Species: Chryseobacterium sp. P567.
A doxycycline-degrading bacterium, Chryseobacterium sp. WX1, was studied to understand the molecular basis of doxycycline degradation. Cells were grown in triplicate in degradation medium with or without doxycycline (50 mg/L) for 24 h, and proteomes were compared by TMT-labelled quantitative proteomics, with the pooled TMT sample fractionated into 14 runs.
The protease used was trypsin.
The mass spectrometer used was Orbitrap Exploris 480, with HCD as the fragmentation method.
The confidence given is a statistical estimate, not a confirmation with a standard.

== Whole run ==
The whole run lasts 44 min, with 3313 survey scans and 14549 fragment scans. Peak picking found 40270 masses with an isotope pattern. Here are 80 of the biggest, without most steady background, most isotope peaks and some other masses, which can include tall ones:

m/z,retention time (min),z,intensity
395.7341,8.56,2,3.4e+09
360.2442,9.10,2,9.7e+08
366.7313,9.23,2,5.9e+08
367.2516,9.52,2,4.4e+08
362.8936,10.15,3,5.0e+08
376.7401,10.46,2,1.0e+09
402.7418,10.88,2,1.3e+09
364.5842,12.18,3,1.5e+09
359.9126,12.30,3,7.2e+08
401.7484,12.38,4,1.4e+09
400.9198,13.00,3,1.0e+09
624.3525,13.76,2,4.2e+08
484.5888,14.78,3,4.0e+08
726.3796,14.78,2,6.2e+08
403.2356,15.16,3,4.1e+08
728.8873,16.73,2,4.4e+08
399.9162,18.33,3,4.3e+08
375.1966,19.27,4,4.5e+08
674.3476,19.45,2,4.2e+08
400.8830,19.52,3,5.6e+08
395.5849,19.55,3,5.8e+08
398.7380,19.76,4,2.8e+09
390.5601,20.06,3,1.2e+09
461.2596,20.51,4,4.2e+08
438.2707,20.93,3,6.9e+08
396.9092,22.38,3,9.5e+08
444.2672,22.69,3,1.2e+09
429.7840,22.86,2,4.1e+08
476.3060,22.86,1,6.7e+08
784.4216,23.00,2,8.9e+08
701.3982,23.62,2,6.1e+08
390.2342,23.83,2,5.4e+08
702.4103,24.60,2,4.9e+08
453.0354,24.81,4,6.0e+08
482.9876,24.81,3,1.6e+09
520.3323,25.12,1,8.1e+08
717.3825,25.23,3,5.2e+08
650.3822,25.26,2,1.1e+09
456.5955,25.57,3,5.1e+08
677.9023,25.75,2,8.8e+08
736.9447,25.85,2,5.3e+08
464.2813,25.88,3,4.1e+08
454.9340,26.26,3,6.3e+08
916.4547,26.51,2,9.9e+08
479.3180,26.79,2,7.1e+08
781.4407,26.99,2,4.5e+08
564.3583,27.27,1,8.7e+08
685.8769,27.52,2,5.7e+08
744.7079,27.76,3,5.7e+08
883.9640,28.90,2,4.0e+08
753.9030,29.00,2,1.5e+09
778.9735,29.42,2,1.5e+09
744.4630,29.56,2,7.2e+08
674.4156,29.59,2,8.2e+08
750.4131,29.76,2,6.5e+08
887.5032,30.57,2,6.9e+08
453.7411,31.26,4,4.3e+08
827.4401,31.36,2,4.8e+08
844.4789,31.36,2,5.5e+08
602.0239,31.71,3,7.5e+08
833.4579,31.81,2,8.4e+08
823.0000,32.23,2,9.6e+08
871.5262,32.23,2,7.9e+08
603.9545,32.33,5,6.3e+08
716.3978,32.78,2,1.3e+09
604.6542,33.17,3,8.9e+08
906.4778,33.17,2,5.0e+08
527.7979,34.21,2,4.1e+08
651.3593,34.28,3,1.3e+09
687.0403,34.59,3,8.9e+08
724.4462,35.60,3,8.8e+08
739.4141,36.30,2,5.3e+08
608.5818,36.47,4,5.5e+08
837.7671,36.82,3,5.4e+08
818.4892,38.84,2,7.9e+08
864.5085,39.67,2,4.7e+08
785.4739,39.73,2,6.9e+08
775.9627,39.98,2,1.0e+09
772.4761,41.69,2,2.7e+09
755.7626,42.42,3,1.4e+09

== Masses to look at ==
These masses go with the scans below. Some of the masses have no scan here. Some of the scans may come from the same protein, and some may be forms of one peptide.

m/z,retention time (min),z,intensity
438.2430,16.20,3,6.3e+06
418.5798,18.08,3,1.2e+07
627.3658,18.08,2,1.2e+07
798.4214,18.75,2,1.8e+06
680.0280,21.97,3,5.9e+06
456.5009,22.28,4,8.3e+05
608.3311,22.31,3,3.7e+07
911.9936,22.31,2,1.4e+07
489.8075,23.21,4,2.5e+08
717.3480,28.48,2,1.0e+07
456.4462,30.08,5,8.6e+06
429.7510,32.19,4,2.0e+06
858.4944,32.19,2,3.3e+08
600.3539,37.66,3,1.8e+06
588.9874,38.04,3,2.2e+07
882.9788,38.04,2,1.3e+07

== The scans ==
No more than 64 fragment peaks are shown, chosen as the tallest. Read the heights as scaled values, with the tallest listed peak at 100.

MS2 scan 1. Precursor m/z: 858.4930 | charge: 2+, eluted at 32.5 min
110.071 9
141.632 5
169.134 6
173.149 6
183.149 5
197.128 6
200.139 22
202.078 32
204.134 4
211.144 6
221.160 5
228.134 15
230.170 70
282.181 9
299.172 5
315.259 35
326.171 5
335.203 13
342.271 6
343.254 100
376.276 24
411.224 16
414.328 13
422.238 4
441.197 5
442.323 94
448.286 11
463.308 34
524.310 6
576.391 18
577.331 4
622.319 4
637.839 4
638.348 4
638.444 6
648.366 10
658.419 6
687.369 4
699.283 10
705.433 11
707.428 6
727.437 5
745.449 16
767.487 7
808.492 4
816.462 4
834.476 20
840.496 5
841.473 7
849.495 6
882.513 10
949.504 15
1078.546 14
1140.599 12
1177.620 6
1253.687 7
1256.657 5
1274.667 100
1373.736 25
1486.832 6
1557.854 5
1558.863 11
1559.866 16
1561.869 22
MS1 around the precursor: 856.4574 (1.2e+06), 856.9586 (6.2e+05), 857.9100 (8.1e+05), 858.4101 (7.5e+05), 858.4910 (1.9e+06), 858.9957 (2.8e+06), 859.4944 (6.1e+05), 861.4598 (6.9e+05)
Candidate peptides:
1. (tmt)-IVPVEDEEISK(tmt): 99%
Protein: Dihydrolipoyl dehydrogenase (lpdA, A0A411DMB2, Chryseobacterium indologenes)
Peak annotations:
110.071 9 ?
141.632 5 ?
169.134 6 int VP-CO
173.149 6 ?
183.149 5 ?
197.128 6 int VP
200.139 22 ?
202.078 32 ?
204.134 4 ?
211.144 6 ?
221.160 5 ?
228.134 15 ?
230.170 70 tag ion
282.181 9 ?
299.172 5 ?
315.259 35 a1
326.171 5 int PVE
335.203 13 ?
342.271 6 ?
343.254 100 b1
376.276 24 y1
411.224 16 ?
414.328 13 a2
422.238 4 ?
441.197 5 int PVED
442.323 94 b2
448.286 11 ?
463.308 34 y2
524.310 6 ?
576.391 18 y3
577.331 4 ?
622.319 4 ?
637.839 4 y9++
638.348 4 ?
638.444 6 b4
648.366 10 ?
658.419 6 ?
687.369 4 y10++
699.283 10 int PVEDEE
705.433 11 y4
707.428 6 ?
727.437 5 ?
745.449 16 ?
767.487 7 b5
808.492 4 ?
816.462 4 y5-H2O
834.476 20 y5
840.496 5 ?
841.473 7 ?
849.495 6 precursor-H2O++
882.513 10 b6
949.504 15 y6
1078.546 14 y7
1140.599 12 b8
1177.620 6 y8
1253.687 7 b9
1256.657 5 y9-H2O
1274.667 100 y9
1373.736 25 y10
1486.832 6 ?
1557.854 5 ?
1558.863 11 ?
1559.866 16 ?
1561.869 22 ?

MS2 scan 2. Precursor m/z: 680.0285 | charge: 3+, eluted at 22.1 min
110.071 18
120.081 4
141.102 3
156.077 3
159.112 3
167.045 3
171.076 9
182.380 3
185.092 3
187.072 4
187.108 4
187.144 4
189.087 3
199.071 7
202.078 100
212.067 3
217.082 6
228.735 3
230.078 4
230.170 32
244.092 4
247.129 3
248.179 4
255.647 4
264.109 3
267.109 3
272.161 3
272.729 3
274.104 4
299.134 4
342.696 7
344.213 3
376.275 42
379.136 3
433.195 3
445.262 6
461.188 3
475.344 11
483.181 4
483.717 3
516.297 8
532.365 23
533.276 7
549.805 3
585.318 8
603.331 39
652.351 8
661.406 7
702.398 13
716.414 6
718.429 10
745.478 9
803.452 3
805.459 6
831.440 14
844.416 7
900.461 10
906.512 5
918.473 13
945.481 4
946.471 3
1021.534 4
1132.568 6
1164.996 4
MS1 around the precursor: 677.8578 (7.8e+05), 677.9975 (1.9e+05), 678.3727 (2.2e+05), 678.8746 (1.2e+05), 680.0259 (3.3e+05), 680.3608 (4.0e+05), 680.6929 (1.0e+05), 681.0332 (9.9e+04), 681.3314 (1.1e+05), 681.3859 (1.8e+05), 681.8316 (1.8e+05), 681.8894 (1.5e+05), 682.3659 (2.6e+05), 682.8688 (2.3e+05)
Candidate peptides:
1. (tmt)-TNASVESVDTSGEGVK(tmt): 99%
Protein: Dihydrolipoyl dehydrogenase (lpdA, A0A411DMB2, Chryseobacterium indologenes)
Peak annotations:
110.071 18 ?
120.081 4 ?
141.102 3 ?
156.077 3 ?
159.112 3 int SV-CO
167.045 3 ?
171.076 9 int TS-H2O
182.380 3 ?
185.092 3 ?
187.072 4 int GE
187.108 4 int SV
187.144 4 ?
189.087 3 int TS
199.071 7 int ES-H2O
202.078 100 ?
212.067 3 ?
217.082 6 int ES
228.735 3 ?
230.078 4 ?
230.170 32 tag ion
244.092 4 int GEG
247.129 3 ?
248.179 4 ?
255.647 4 ?
264.109 3 ?
267.109 3 ?
272.161 3 ?
272.729 3 ?
274.104 4 int SGE
299.134 4 ?
342.696 7 ?
344.213 3 ?
376.275 42 y1
379.136 3 ?
433.195 3 ?
445.262 6 b2
461.188 3 ?
475.344 11 y2
483.181 4 ?
483.717 3 ?
516.297 8 b3
532.365 23 y3
533.276 7 ?
549.805 3 ?
585.318 8 b4-H2O
603.331 39 b4
652.351 8 ?
661.406 7 y4
702.398 13 b5
716.414 6 ?
718.429 10 y5
745.478 9 ?
803.452 3 ?
805.459 6 y6
831.440 14 b6
844.416 7 ?
900.461 10 b7-H2O
906.512 5 y7
918.473 13 b7
945.481 4 ?
946.471 3 ?
1021.534 4 y8
1132.568 6 b9
1164.996 4 ?

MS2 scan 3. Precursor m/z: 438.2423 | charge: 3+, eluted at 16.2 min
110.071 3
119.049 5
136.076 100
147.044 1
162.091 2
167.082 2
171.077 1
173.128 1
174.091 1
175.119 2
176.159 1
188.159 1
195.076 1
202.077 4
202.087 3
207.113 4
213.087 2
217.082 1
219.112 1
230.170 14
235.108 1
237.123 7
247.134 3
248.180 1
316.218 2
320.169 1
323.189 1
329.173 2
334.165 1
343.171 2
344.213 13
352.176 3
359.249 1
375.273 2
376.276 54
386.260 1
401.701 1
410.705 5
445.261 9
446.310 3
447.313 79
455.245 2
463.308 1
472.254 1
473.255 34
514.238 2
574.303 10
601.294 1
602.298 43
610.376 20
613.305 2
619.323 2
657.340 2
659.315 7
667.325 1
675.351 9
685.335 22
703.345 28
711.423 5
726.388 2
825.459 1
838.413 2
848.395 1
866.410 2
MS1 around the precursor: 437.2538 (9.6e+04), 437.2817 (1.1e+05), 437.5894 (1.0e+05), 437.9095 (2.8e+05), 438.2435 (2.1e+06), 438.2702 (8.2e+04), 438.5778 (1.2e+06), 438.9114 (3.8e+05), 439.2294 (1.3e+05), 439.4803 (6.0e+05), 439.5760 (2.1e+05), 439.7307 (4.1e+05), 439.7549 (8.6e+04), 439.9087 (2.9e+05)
Candidate peptides:
1. (tmt)-NEETYAK(tmt): 99%
Protein: TetR/AcrR family transcriptional regulator (EU348_13595, A0A411DP61, Chryseobacterium indologenes)
Peak annotations:
110.071 3 ?
119.049 5 ?
136.076 100 immonium Y
147.044 1 ?
162.091 2 ?
167.082 2 ?
171.077 1 ?
173.128 1 ?
174.091 1 ?
175.119 2 ?
176.159 1 ?
188.159 1 ?
195.076 1 ?
202.077 4 ?
202.087 3 ?
207.113 4 int YA-CO
213.087 2 ?
217.082 1 ?
219.112 1 ?
230.170 14 tag ion
235.108 1 int YA
237.123 7 ?
247.134 3 ?
248.180 1 ?
316.218 2 a1
320.169 1 ?
323.189 1 ?
329.173 2 ?
334.165 1 ?
343.171 2 ?
344.213 13 b1
352.176 3 ?
359.249 1 y1-NH3
375.273 2 ?
376.276 54 y1
386.260 1 ?
401.701 1 ?
410.705 5 ?
445.261 9 a2
446.310 3 ?
447.313 79 y2
455.245 2 b2-H2O
463.308 1 ?
472.254 1 ?
473.255 34 b2
514.238 2 ?
574.303 10 a3
601.294 1 ?
602.298 43 b3
610.376 20 y3
613.305 2 ?
619.323 2 ?
657.340 2 ?
659.315 7 ?
667.325 1 ?
675.351 9 a4
685.335 22 b4-H2O
703.345 28 b4
711.423 5 y4
726.388 2 ?
825.459 1 ?
838.413 2 a5
848.395 1 b5-H2O
866.410 2 b5

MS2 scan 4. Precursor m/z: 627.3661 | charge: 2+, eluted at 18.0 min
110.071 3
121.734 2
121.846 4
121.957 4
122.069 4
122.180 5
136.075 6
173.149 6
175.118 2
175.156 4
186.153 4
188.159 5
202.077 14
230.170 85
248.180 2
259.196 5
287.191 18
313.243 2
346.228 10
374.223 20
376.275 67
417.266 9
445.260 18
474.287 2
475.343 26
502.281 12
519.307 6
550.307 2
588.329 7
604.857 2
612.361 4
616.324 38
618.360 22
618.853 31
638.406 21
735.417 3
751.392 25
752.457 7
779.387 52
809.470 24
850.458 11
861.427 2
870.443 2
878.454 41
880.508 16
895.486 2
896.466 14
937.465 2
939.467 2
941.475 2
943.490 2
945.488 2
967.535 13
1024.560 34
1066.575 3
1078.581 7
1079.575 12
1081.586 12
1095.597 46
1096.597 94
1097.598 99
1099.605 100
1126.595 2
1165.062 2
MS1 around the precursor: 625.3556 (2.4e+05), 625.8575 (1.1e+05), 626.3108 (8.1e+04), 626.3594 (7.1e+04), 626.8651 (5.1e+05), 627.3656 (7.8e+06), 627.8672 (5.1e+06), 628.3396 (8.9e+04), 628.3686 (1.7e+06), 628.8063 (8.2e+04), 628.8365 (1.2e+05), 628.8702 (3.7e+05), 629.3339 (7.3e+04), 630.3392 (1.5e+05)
Candidate peptides:
1. (tmt)-GSAGNYVK(tmt): 99%
Protein: 6-phosphogluconate dehydrogenase, decarboxylating (gndA, A0A411DHH8, Chryseobacterium indologenes)
Peak annotations:
110.071 3 ?
121.734 2 ?
121.846 4 ?
121.957 4 ?
122.069 4 ?
122.180 5 ?
136.075 6 immonium Y
173.149 6 ?
175.118 2 ?
175.156 4 ?
186.153 4 ?
188.159 5 ?
202.077 14 ?
230.170 85 tag ion
248.180 2 ?
259.196 5 a1
287.191 18 b1
313.243 2 ?
346.228 10 a2
374.223 20 b2
376.275 67 y1
417.266 9 a3
445.260 18 b3
474.287 2 a4
475.343 26 y2
502.281 12 b4
519.307 6 ?
550.307 2 ?
588.329 7 a5
604.857 2 ?
612.361 4 ?
616.324 38 b5
618.360 22 precursor-H2O++
618.853 31 precursor-NH3++
638.406 21 y3
735.417 3 y4-NH3
751.392 25 a6
752.457 7 ?
779.387 52 b6
809.470 24 y5
850.458 11 a7
861.427 2 b7-NH3
870.443 2 ?
878.454 41 b7
880.508 16 y6
895.486 2 ?
896.466 14 ?
937.465 2 ?
939.467 2 ?
941.475 2 ?
943.490 2 ?
945.488 2 ?
967.535 13 y7
1024.560 34 ?
1066.575 3 ?
1078.581 7 ?
1079.575 12 ?
1081.586 12 ?
1095.597 46 ?
1096.597 94 ?
1097.598 99 ?
1099.605 100 ?
1126.595 2 ?
1165.062 2 ?

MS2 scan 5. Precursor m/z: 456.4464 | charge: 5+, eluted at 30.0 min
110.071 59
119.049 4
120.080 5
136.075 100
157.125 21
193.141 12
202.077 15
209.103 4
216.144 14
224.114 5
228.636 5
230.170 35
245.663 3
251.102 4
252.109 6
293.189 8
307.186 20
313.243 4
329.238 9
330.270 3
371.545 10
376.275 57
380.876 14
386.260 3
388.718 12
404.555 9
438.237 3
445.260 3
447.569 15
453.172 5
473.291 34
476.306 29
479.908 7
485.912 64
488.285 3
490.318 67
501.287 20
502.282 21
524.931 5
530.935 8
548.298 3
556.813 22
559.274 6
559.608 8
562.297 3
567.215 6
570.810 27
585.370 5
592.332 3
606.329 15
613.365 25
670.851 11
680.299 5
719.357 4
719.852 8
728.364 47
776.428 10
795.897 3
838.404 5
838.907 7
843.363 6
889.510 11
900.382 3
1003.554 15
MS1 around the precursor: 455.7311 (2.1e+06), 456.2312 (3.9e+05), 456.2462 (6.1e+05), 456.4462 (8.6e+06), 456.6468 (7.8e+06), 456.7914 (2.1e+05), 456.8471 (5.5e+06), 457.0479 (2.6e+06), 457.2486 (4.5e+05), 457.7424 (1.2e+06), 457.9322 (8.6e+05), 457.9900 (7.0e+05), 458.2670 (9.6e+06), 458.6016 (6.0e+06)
Candidate peptides:
1. (tmt)-VFHYINHAEDYGLNK(tmt): 99%
Protein: Dihydrolipoyl dehydrogenase (lpdA, A0A411DMB2, Chryseobacterium indologenes)
Peak annotations:
110.071 59 immonium H
119.049 4 ?
120.080 5 immonium F
136.075 100 immonium Y
157.125 21 ?
193.141 12 ?
202.077 15 ?
209.103 4 int HA
216.144 14 ?
224.114 5 int NH-CO
228.636 5 ?
230.170 35 tag ion
245.663 3 y2++
251.102 4 ?
252.109 6 int NH
293.189 8 ?
307.186 20 b3++
313.243 4 ?
329.238 9 b1
330.270 3 ?
371.545 10 ?
376.275 57 y1
380.876 14 b7+++
386.260 3 ?
388.718 12 b4++
404.555 9 b8+++
438.237 3 ?
445.260 3 b5++
447.569 15 b9+++
453.172 5 int HAED
473.291 34 y2-NH3
476.306 29 b2
479.908 7 ?
485.912 64 b10+++
488.285 3 ?
490.318 67 y2
501.287 20 ?
502.282 21 b6++
524.931 5 ?
530.935 8 ?
548.298 3 ?
556.813 22 ?
559.274 6 b12+++
559.608 8 b12+++ isotope
562.297 3 b7-NH3++
567.215 6 ?
570.810 27 b7++
585.370 5 a3
592.332 3 ?
606.329 15 b8++
613.365 25 b3
670.851 11 b9++
680.299 5 ?
719.357 4 b10-H2O++
719.852 8 b10-NH3++
728.364 47 b10++
776.428 10 b4
795.897 3 ?
838.404 5 b12++
838.907 7 b12++ isotope
843.363 6 ?
889.510 11 b5
900.382 3 ?
1003.554 15 b6

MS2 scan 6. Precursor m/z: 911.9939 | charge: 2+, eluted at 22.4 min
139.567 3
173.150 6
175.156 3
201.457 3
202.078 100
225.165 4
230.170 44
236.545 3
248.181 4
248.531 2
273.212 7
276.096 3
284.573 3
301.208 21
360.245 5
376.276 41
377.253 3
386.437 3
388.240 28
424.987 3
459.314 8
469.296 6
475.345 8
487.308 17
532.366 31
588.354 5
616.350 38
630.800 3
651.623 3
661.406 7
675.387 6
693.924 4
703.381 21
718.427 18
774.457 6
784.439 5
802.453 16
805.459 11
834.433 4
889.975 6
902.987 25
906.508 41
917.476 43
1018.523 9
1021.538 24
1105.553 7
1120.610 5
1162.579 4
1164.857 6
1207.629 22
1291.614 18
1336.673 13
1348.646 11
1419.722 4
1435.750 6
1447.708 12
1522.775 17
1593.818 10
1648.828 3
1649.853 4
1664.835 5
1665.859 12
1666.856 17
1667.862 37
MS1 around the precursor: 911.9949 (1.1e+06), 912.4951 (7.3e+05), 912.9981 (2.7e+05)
Compared with scan 2, the neutral mass is about 215.09 Da lighter. Recurring here: scan 2's y1, y2, y3, y4, y5, y6, y7 and y8. Shifted by that mass: scan 2's b3 to 301.21 (b1 here), b4 to 388.24 (b2 here), b5 to 487.31 (b3 here), b6 to 616.35 (b4 here), b7 to 703.38 (b5 here).
Candidate peptides:
1. (tmt)-ASVESVDTSGEGVK(tmt): 99%
Protein: Dihydrolipoyl dehydrogenase (lpdA, A0A411DMB2, Chryseobacterium indologenes)
Peak annotations:
139.567 3 ?
173.150 6 ?
175.156 3 ?
201.457 3 ?
202.078 100 ?
225.165 4 ?
230.170 44 tag ion
236.545 3 ?
248.181 4 ?
248.531 2 ?
273.212 7 a1
276.096 3 ?
284.573 3 ?
301.208 21 b1
360.245 5 a2
376.276 41 y1
377.253 3 ?
386.437 3 ?
388.240 28 b2
424.987 3 ?
459.314 8 a3
469.296 6 b3-H2O
475.345 8 y2
487.308 17 b3
532.366 31 y3
588.354 5 a4
616.350 38 b4
630.800 3 ?
651.623 3 ?
661.406 7 y4
675.387 6 a5
693.924 4 ?
703.381 21 b5
718.427 18 y5
774.457 6 a6
784.439 5 b6-H2O
802.453 16 b6
805.459 11 y6
834.433 4 ?
889.975 6 ?
902.987 25 precursor-H2O++
906.508 41 y7
917.476 43 b7
1018.523 9 b8
1021.538 24 y8
1105.553 7 b9
1120.610 5 y9
1162.579 4 b10
1164.857 6 ?
1207.629 22 y10
1291.614 18 b11
1336.673 13 y11
1348.646 11 b12
1419.722 4 a13
1435.750 6 y12
1447.708 12 b13
1522.775 17 y13
1593.818 10 ?
1648.828 3 ?
1649.853 4 ?
1664.835 5 ?
1665.859 12 ?
1666.856 17 ?
1667.862 37 ?

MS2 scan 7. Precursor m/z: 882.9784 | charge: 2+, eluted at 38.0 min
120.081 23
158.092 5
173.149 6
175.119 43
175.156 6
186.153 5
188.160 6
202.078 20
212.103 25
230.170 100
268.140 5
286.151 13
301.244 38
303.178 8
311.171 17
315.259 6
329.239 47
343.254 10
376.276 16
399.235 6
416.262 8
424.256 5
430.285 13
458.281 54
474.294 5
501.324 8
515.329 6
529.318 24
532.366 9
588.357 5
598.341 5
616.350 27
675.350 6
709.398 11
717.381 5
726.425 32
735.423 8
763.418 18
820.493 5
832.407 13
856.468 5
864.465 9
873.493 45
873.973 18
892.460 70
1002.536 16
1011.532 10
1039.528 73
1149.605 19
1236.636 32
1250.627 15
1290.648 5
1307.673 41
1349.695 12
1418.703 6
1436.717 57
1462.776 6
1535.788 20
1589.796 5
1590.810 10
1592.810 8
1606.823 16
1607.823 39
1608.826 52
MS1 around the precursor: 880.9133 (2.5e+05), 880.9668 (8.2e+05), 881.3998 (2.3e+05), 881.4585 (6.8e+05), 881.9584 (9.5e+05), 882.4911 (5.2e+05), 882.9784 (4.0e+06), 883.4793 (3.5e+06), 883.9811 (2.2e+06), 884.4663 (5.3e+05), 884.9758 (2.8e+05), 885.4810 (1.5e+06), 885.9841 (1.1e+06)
Candidate peptides:
1. (tmt)-VEASFEFPNVIQR: 99%
Protein: Dihydrolipoyl dehydrogenase (lpdA, A0A411DMB2, Chryseobacterium indologenes)
Peak annotations:
120.081 23 immonium F
158.092 5 y1-NH3
173.149 6 ?
175.119 43 y1
175.156 6 ?
186.153 5 ?
188.160 6 ?
202.078 20 ?
212.103 25 int PN
230.170 100 tag ion
268.140 5 ?
286.151 13 y2-NH3
301.244 38 a1
303.178 8 y2
311.171 17 int PNV
315.259 6 ?
329.239 47 b1
343.254 10 ?
376.276 16 ?
399.235 6 y3-NH3
416.262 8 y3
424.256 5 int PNVI
430.285 13 a2
458.281 54 b2
474.294 5 ?
501.324 8 a3
515.329 6 y4
529.318 24 b3
532.366 9 ?
588.357 5 a4
598.341 5 b4-H2O
616.350 27 b4
675.350 6 ?
709.398 11 y6-NH3
717.381 5 ?
726.425 32 y6
735.423 8 a5
763.418 18 b5
820.493 5 ?
832.407 13 ?
856.468 5 y7-NH3
864.465 9 a6
873.493 45 y7
873.973 18 precursor-H2O++
892.460 70 b6
1002.536 16 y8
1011.532 10 a7
1039.528 73 b7
1149.605 19 y9
1236.636 32 y10
1250.627 15 b9
1290.648 5 y11-NH3
1307.673 41 y11
1349.695 12 b10
1418.703 6 y12-H2O
1436.717 57 y12
1462.776 6 b11
1535.788 20 ?
1589.796 5 ?
1590.810 10 ?
1592.810 8 ?
1606.823 16 ?
1607.823 39 ?
1608.826 52 ?

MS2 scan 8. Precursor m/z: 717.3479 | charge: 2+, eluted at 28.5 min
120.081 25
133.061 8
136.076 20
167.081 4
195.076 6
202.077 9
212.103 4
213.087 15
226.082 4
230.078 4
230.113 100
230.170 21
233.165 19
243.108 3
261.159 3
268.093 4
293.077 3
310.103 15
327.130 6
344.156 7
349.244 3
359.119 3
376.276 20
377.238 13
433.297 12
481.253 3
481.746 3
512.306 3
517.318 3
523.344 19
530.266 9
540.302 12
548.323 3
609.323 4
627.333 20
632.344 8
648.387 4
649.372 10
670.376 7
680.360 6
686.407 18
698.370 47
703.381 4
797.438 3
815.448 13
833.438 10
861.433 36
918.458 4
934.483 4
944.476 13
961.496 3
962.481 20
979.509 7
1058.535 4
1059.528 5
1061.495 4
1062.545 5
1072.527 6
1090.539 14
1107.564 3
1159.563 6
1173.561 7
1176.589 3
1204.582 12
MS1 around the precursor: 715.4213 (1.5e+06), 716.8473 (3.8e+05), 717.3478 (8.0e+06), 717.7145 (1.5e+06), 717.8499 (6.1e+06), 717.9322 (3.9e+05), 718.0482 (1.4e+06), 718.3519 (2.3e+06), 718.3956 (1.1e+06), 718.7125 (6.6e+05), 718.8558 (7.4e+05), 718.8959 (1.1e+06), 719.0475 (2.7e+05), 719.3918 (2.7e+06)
Candidate peptides:
1. (tmt)-FYSAYTQNPN: 99%
Protein: 6-phosphogluconate dehydrogenase, decarboxylating (gndA, A0A411DHH8, Chryseobacterium indologenes)
Peak annotations:
120.081 25 immonium F
133.061 8 y1
136.076 20 immonium Y
167.081 4 ?
195.076 6 ?
202.077 9 ?
212.103 4 y2-H2O
213.087 15 y2-NH3
226.082 4 ?
230.078 4 ?
230.113 100 y2
230.170 21 tag ion
233.165 19 ?
243.108 3 int QN
261.159 3 ?
268.093 4 ?
293.077 3 ?
310.103 15 ?
327.130 6 y3-NH3
344.156 7 y3
349.244 3 a1
359.119 3 ?
376.276 20 ?
377.238 13 b1
433.297 12 ?
481.253 3 ?
481.746 3 ?
512.306 3 a2
517.318 3 ?
523.344 19 ?
530.266 9 ?
540.302 12 b2
548.323 3 ?
609.323 4 b3-H2O
627.333 20 b3
632.344 8 ?
648.387 4 ?
649.372 10 ?
670.376 7 a4
680.360 6 b4-H2O
686.407 18 ?
698.370 47 b4
703.381 4 ?
797.438 3 ?
815.448 13 ?
833.438 10 a5
861.433 36 b5
918.458 4 ?
934.483 4 a6
944.476 13 b6-H2O
961.496 3 ?
962.481 20 b6
979.509 7 ?
1058.535 4 ?
1059.528 5 ?
1061.495 4 ?
1062.545 5 a7
1072.527 6 b7-H2O
1090.539 14 b7
1107.564 3 ?
1159.563 6 ?
1173.561 7 ?
1176.589 3 a8
1204.582 12 b8

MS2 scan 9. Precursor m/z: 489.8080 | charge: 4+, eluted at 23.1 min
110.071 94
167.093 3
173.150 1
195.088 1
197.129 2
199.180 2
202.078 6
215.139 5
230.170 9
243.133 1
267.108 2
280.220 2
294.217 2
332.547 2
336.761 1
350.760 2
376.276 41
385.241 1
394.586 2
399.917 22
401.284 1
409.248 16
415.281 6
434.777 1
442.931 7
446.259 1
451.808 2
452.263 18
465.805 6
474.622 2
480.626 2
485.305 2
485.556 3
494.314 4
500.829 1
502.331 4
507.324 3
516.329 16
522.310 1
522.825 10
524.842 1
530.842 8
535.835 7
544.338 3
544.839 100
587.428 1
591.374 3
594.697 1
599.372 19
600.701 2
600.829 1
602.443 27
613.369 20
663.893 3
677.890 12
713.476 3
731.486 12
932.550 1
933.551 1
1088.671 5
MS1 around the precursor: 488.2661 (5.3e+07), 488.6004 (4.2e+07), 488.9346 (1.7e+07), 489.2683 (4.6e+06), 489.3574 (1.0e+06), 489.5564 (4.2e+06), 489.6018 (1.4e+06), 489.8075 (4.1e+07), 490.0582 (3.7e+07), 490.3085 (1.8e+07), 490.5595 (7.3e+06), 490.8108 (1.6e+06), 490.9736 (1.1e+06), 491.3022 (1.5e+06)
Candidate peptides:
1. (tmt)-K(tmt)LETTGHEIIK(tmt): 99%
Protein: Dihydrolipoyl dehydrogenase (lpdA, A0A411DMB2, Chryseobacterium indologenes)
Peak annotations:
110.071 94 immonium H
167.093 3 int GH-CO
173.150 1 ?
195.088 1 int GH
197.129 2 ?
199.180 2 ?
202.078 6 ?
215.139 5 int LE-CO
230.170 9 tag ion
243.133 1 int LE
267.108 2 int HE
280.220 2 ?
294.217 2 b1++
332.547 2 ?
336.761 1 ?
350.760 2 b2++
376.276 41 y1
385.241 1 ?
394.586 2 ?
399.917 22 ?
401.284 1 ?
409.248 16 b7+++
415.281 6 b3++
434.777 1 y5++
442.931 7 ?
446.259 1 ?
451.808 2 ?
452.263 18 b8+++
465.805 6 b4++
474.622 2 ?
480.626 2 ?
485.305 2 precursor-H2O++++
485.556 3 precursor-NH3++++
494.314 4 ?
500.829 1 ?
502.331 4 ?
507.324 3 b5-H2O++
516.329 16 b5++
522.310 1 ?
522.825 10 ?
524.842 1 ?
530.842 8 ?
535.835 7 b6-H2O++
544.338 3 ?
544.839 100 b6++
587.428 1 b1
591.374 3 ?
594.697 1 ?
599.372 19 ?
600.701 2 ?
600.829 1 ?
602.443 27 y3
613.369 20 b7++
663.893 3 ?
677.890 12 b8++
713.476 3 y4-H2O
731.486 12 y4
932.550 1 ?
933.551 1 ?
1088.671 5 b6

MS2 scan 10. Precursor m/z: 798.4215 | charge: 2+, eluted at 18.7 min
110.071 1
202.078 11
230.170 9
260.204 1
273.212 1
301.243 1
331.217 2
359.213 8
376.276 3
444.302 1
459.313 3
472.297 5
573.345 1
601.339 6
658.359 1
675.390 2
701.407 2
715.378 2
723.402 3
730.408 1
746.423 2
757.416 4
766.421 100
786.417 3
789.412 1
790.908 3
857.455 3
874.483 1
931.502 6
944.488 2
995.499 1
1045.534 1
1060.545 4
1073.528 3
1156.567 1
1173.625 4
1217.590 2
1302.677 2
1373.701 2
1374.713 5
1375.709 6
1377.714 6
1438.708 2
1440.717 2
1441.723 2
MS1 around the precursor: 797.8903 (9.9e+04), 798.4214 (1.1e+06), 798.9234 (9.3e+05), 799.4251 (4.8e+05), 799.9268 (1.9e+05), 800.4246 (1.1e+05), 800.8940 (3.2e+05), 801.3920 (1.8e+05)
Candidate peptides:
1. (tmt)-ELEGGAASEM(ox)K(tmt): 99%
Protein: 6-phosphogluconate dehydrogenase, decarboxylating (gndA, A0A411DHH8, Chryseobacterium indologenes)
Peak annotations:
110.071 1 ?
202.078 11 ?
230.170 9 tag ion
260.204 1 ?
273.212 1 ?
301.243 1 ?
331.217 2 a1
359.213 8 b1
376.276 3 y1
444.302 1 a2
459.313 3 y2-CH4SO
472.297 5 b2
573.345 1 a3
601.339 6 b3
658.359 1 b4
675.390 2 y4-CH4SO
701.407 2 ?
715.378 2 b5
723.402 3 ?
730.408 1 ?
746.423 2 y5-CH4SO
757.416 4 ?
766.421 100 precursor-CH4SO++
786.417 3 b6
789.412 1 precursor-H2O++
790.908 3 ?
857.455 3 b7
874.483 1 y7-CH4SO
931.502 6 y8-CH4SO
944.488 2 b8
995.499 1 y8
1045.534 1 a9
1060.545 4 y9-CH4SO
1073.528 3 b9
1156.567 1 b10-CH4SO
1173.625 4 y10-CH4SO
1217.590 2 ?
1302.677 2 ?
1373.701 2 ?
1374.713 5 ?
1375.709 6 ?
1377.714 6 ?
1438.708 2 ?
1440.717 2 ?
1441.723 2 ?

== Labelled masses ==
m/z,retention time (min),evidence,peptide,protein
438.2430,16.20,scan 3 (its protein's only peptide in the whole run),(tmt)-NEETYAK(tmt),TetR/AcrR family transcriptional regulator (A0A411DP61) (rests on one peptide)
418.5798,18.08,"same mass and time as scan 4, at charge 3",(tmt)-GSAGNYVK(tmt),gndA
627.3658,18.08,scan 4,(tmt)-GSAGNYVK(tmt),gndA
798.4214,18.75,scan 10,(tmt)-ELEGGAASEM(ox)K(tmt),gndA
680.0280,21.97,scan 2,(tmt)-TNASVESVDTSGEGVK(tmt),lpdA
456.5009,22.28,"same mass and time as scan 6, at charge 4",(tmt)-ASVESVDTSGEGVK(tmt),lpdA
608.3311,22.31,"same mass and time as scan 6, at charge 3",(tmt)-ASVESVDTSGEGVK(tmt),lpdA
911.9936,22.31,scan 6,(tmt)-ASVESVDTSGEGVK(tmt),lpdA
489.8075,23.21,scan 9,(tmt)-K(tmt)LETTGHEIIK(tmt),lpdA
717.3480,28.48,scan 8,(tmt)-FYSAYTQNPN,gndA
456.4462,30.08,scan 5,(tmt)-VFHYINHAEDYGLNK(tmt),lpdA
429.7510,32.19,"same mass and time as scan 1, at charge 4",(tmt)-IVPVEDEEISK(tmt),lpdA
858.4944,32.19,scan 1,(tmt)-IVPVEDEEISK(tmt),lpdA
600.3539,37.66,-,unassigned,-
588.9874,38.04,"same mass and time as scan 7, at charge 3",(tmt)-VEASFEFPNVIQR,lpdA
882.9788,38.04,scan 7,(tmt)-VEASFEFPNVIQR,lpdA

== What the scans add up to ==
- Scans 1, 2, 5, 6, 7 and 9: 6 peptides of Dihydrolipoyl dehydrogenase (lpdA, A0A411DMB2, Chryseobacterium indologenes). These scans cover residues 57-84, 206-216, 231-246 and 426-436 of its 462 residues.
- Scans 4, 8 and 10: 3 peptides of 6-phosphogluconate dehydrogenase, decarboxylating (gndA, A0A411DHH8, Chryseobacterium indologenes). These scans cover residues 41-51, 176-183 and 375-384 of its 472 residues.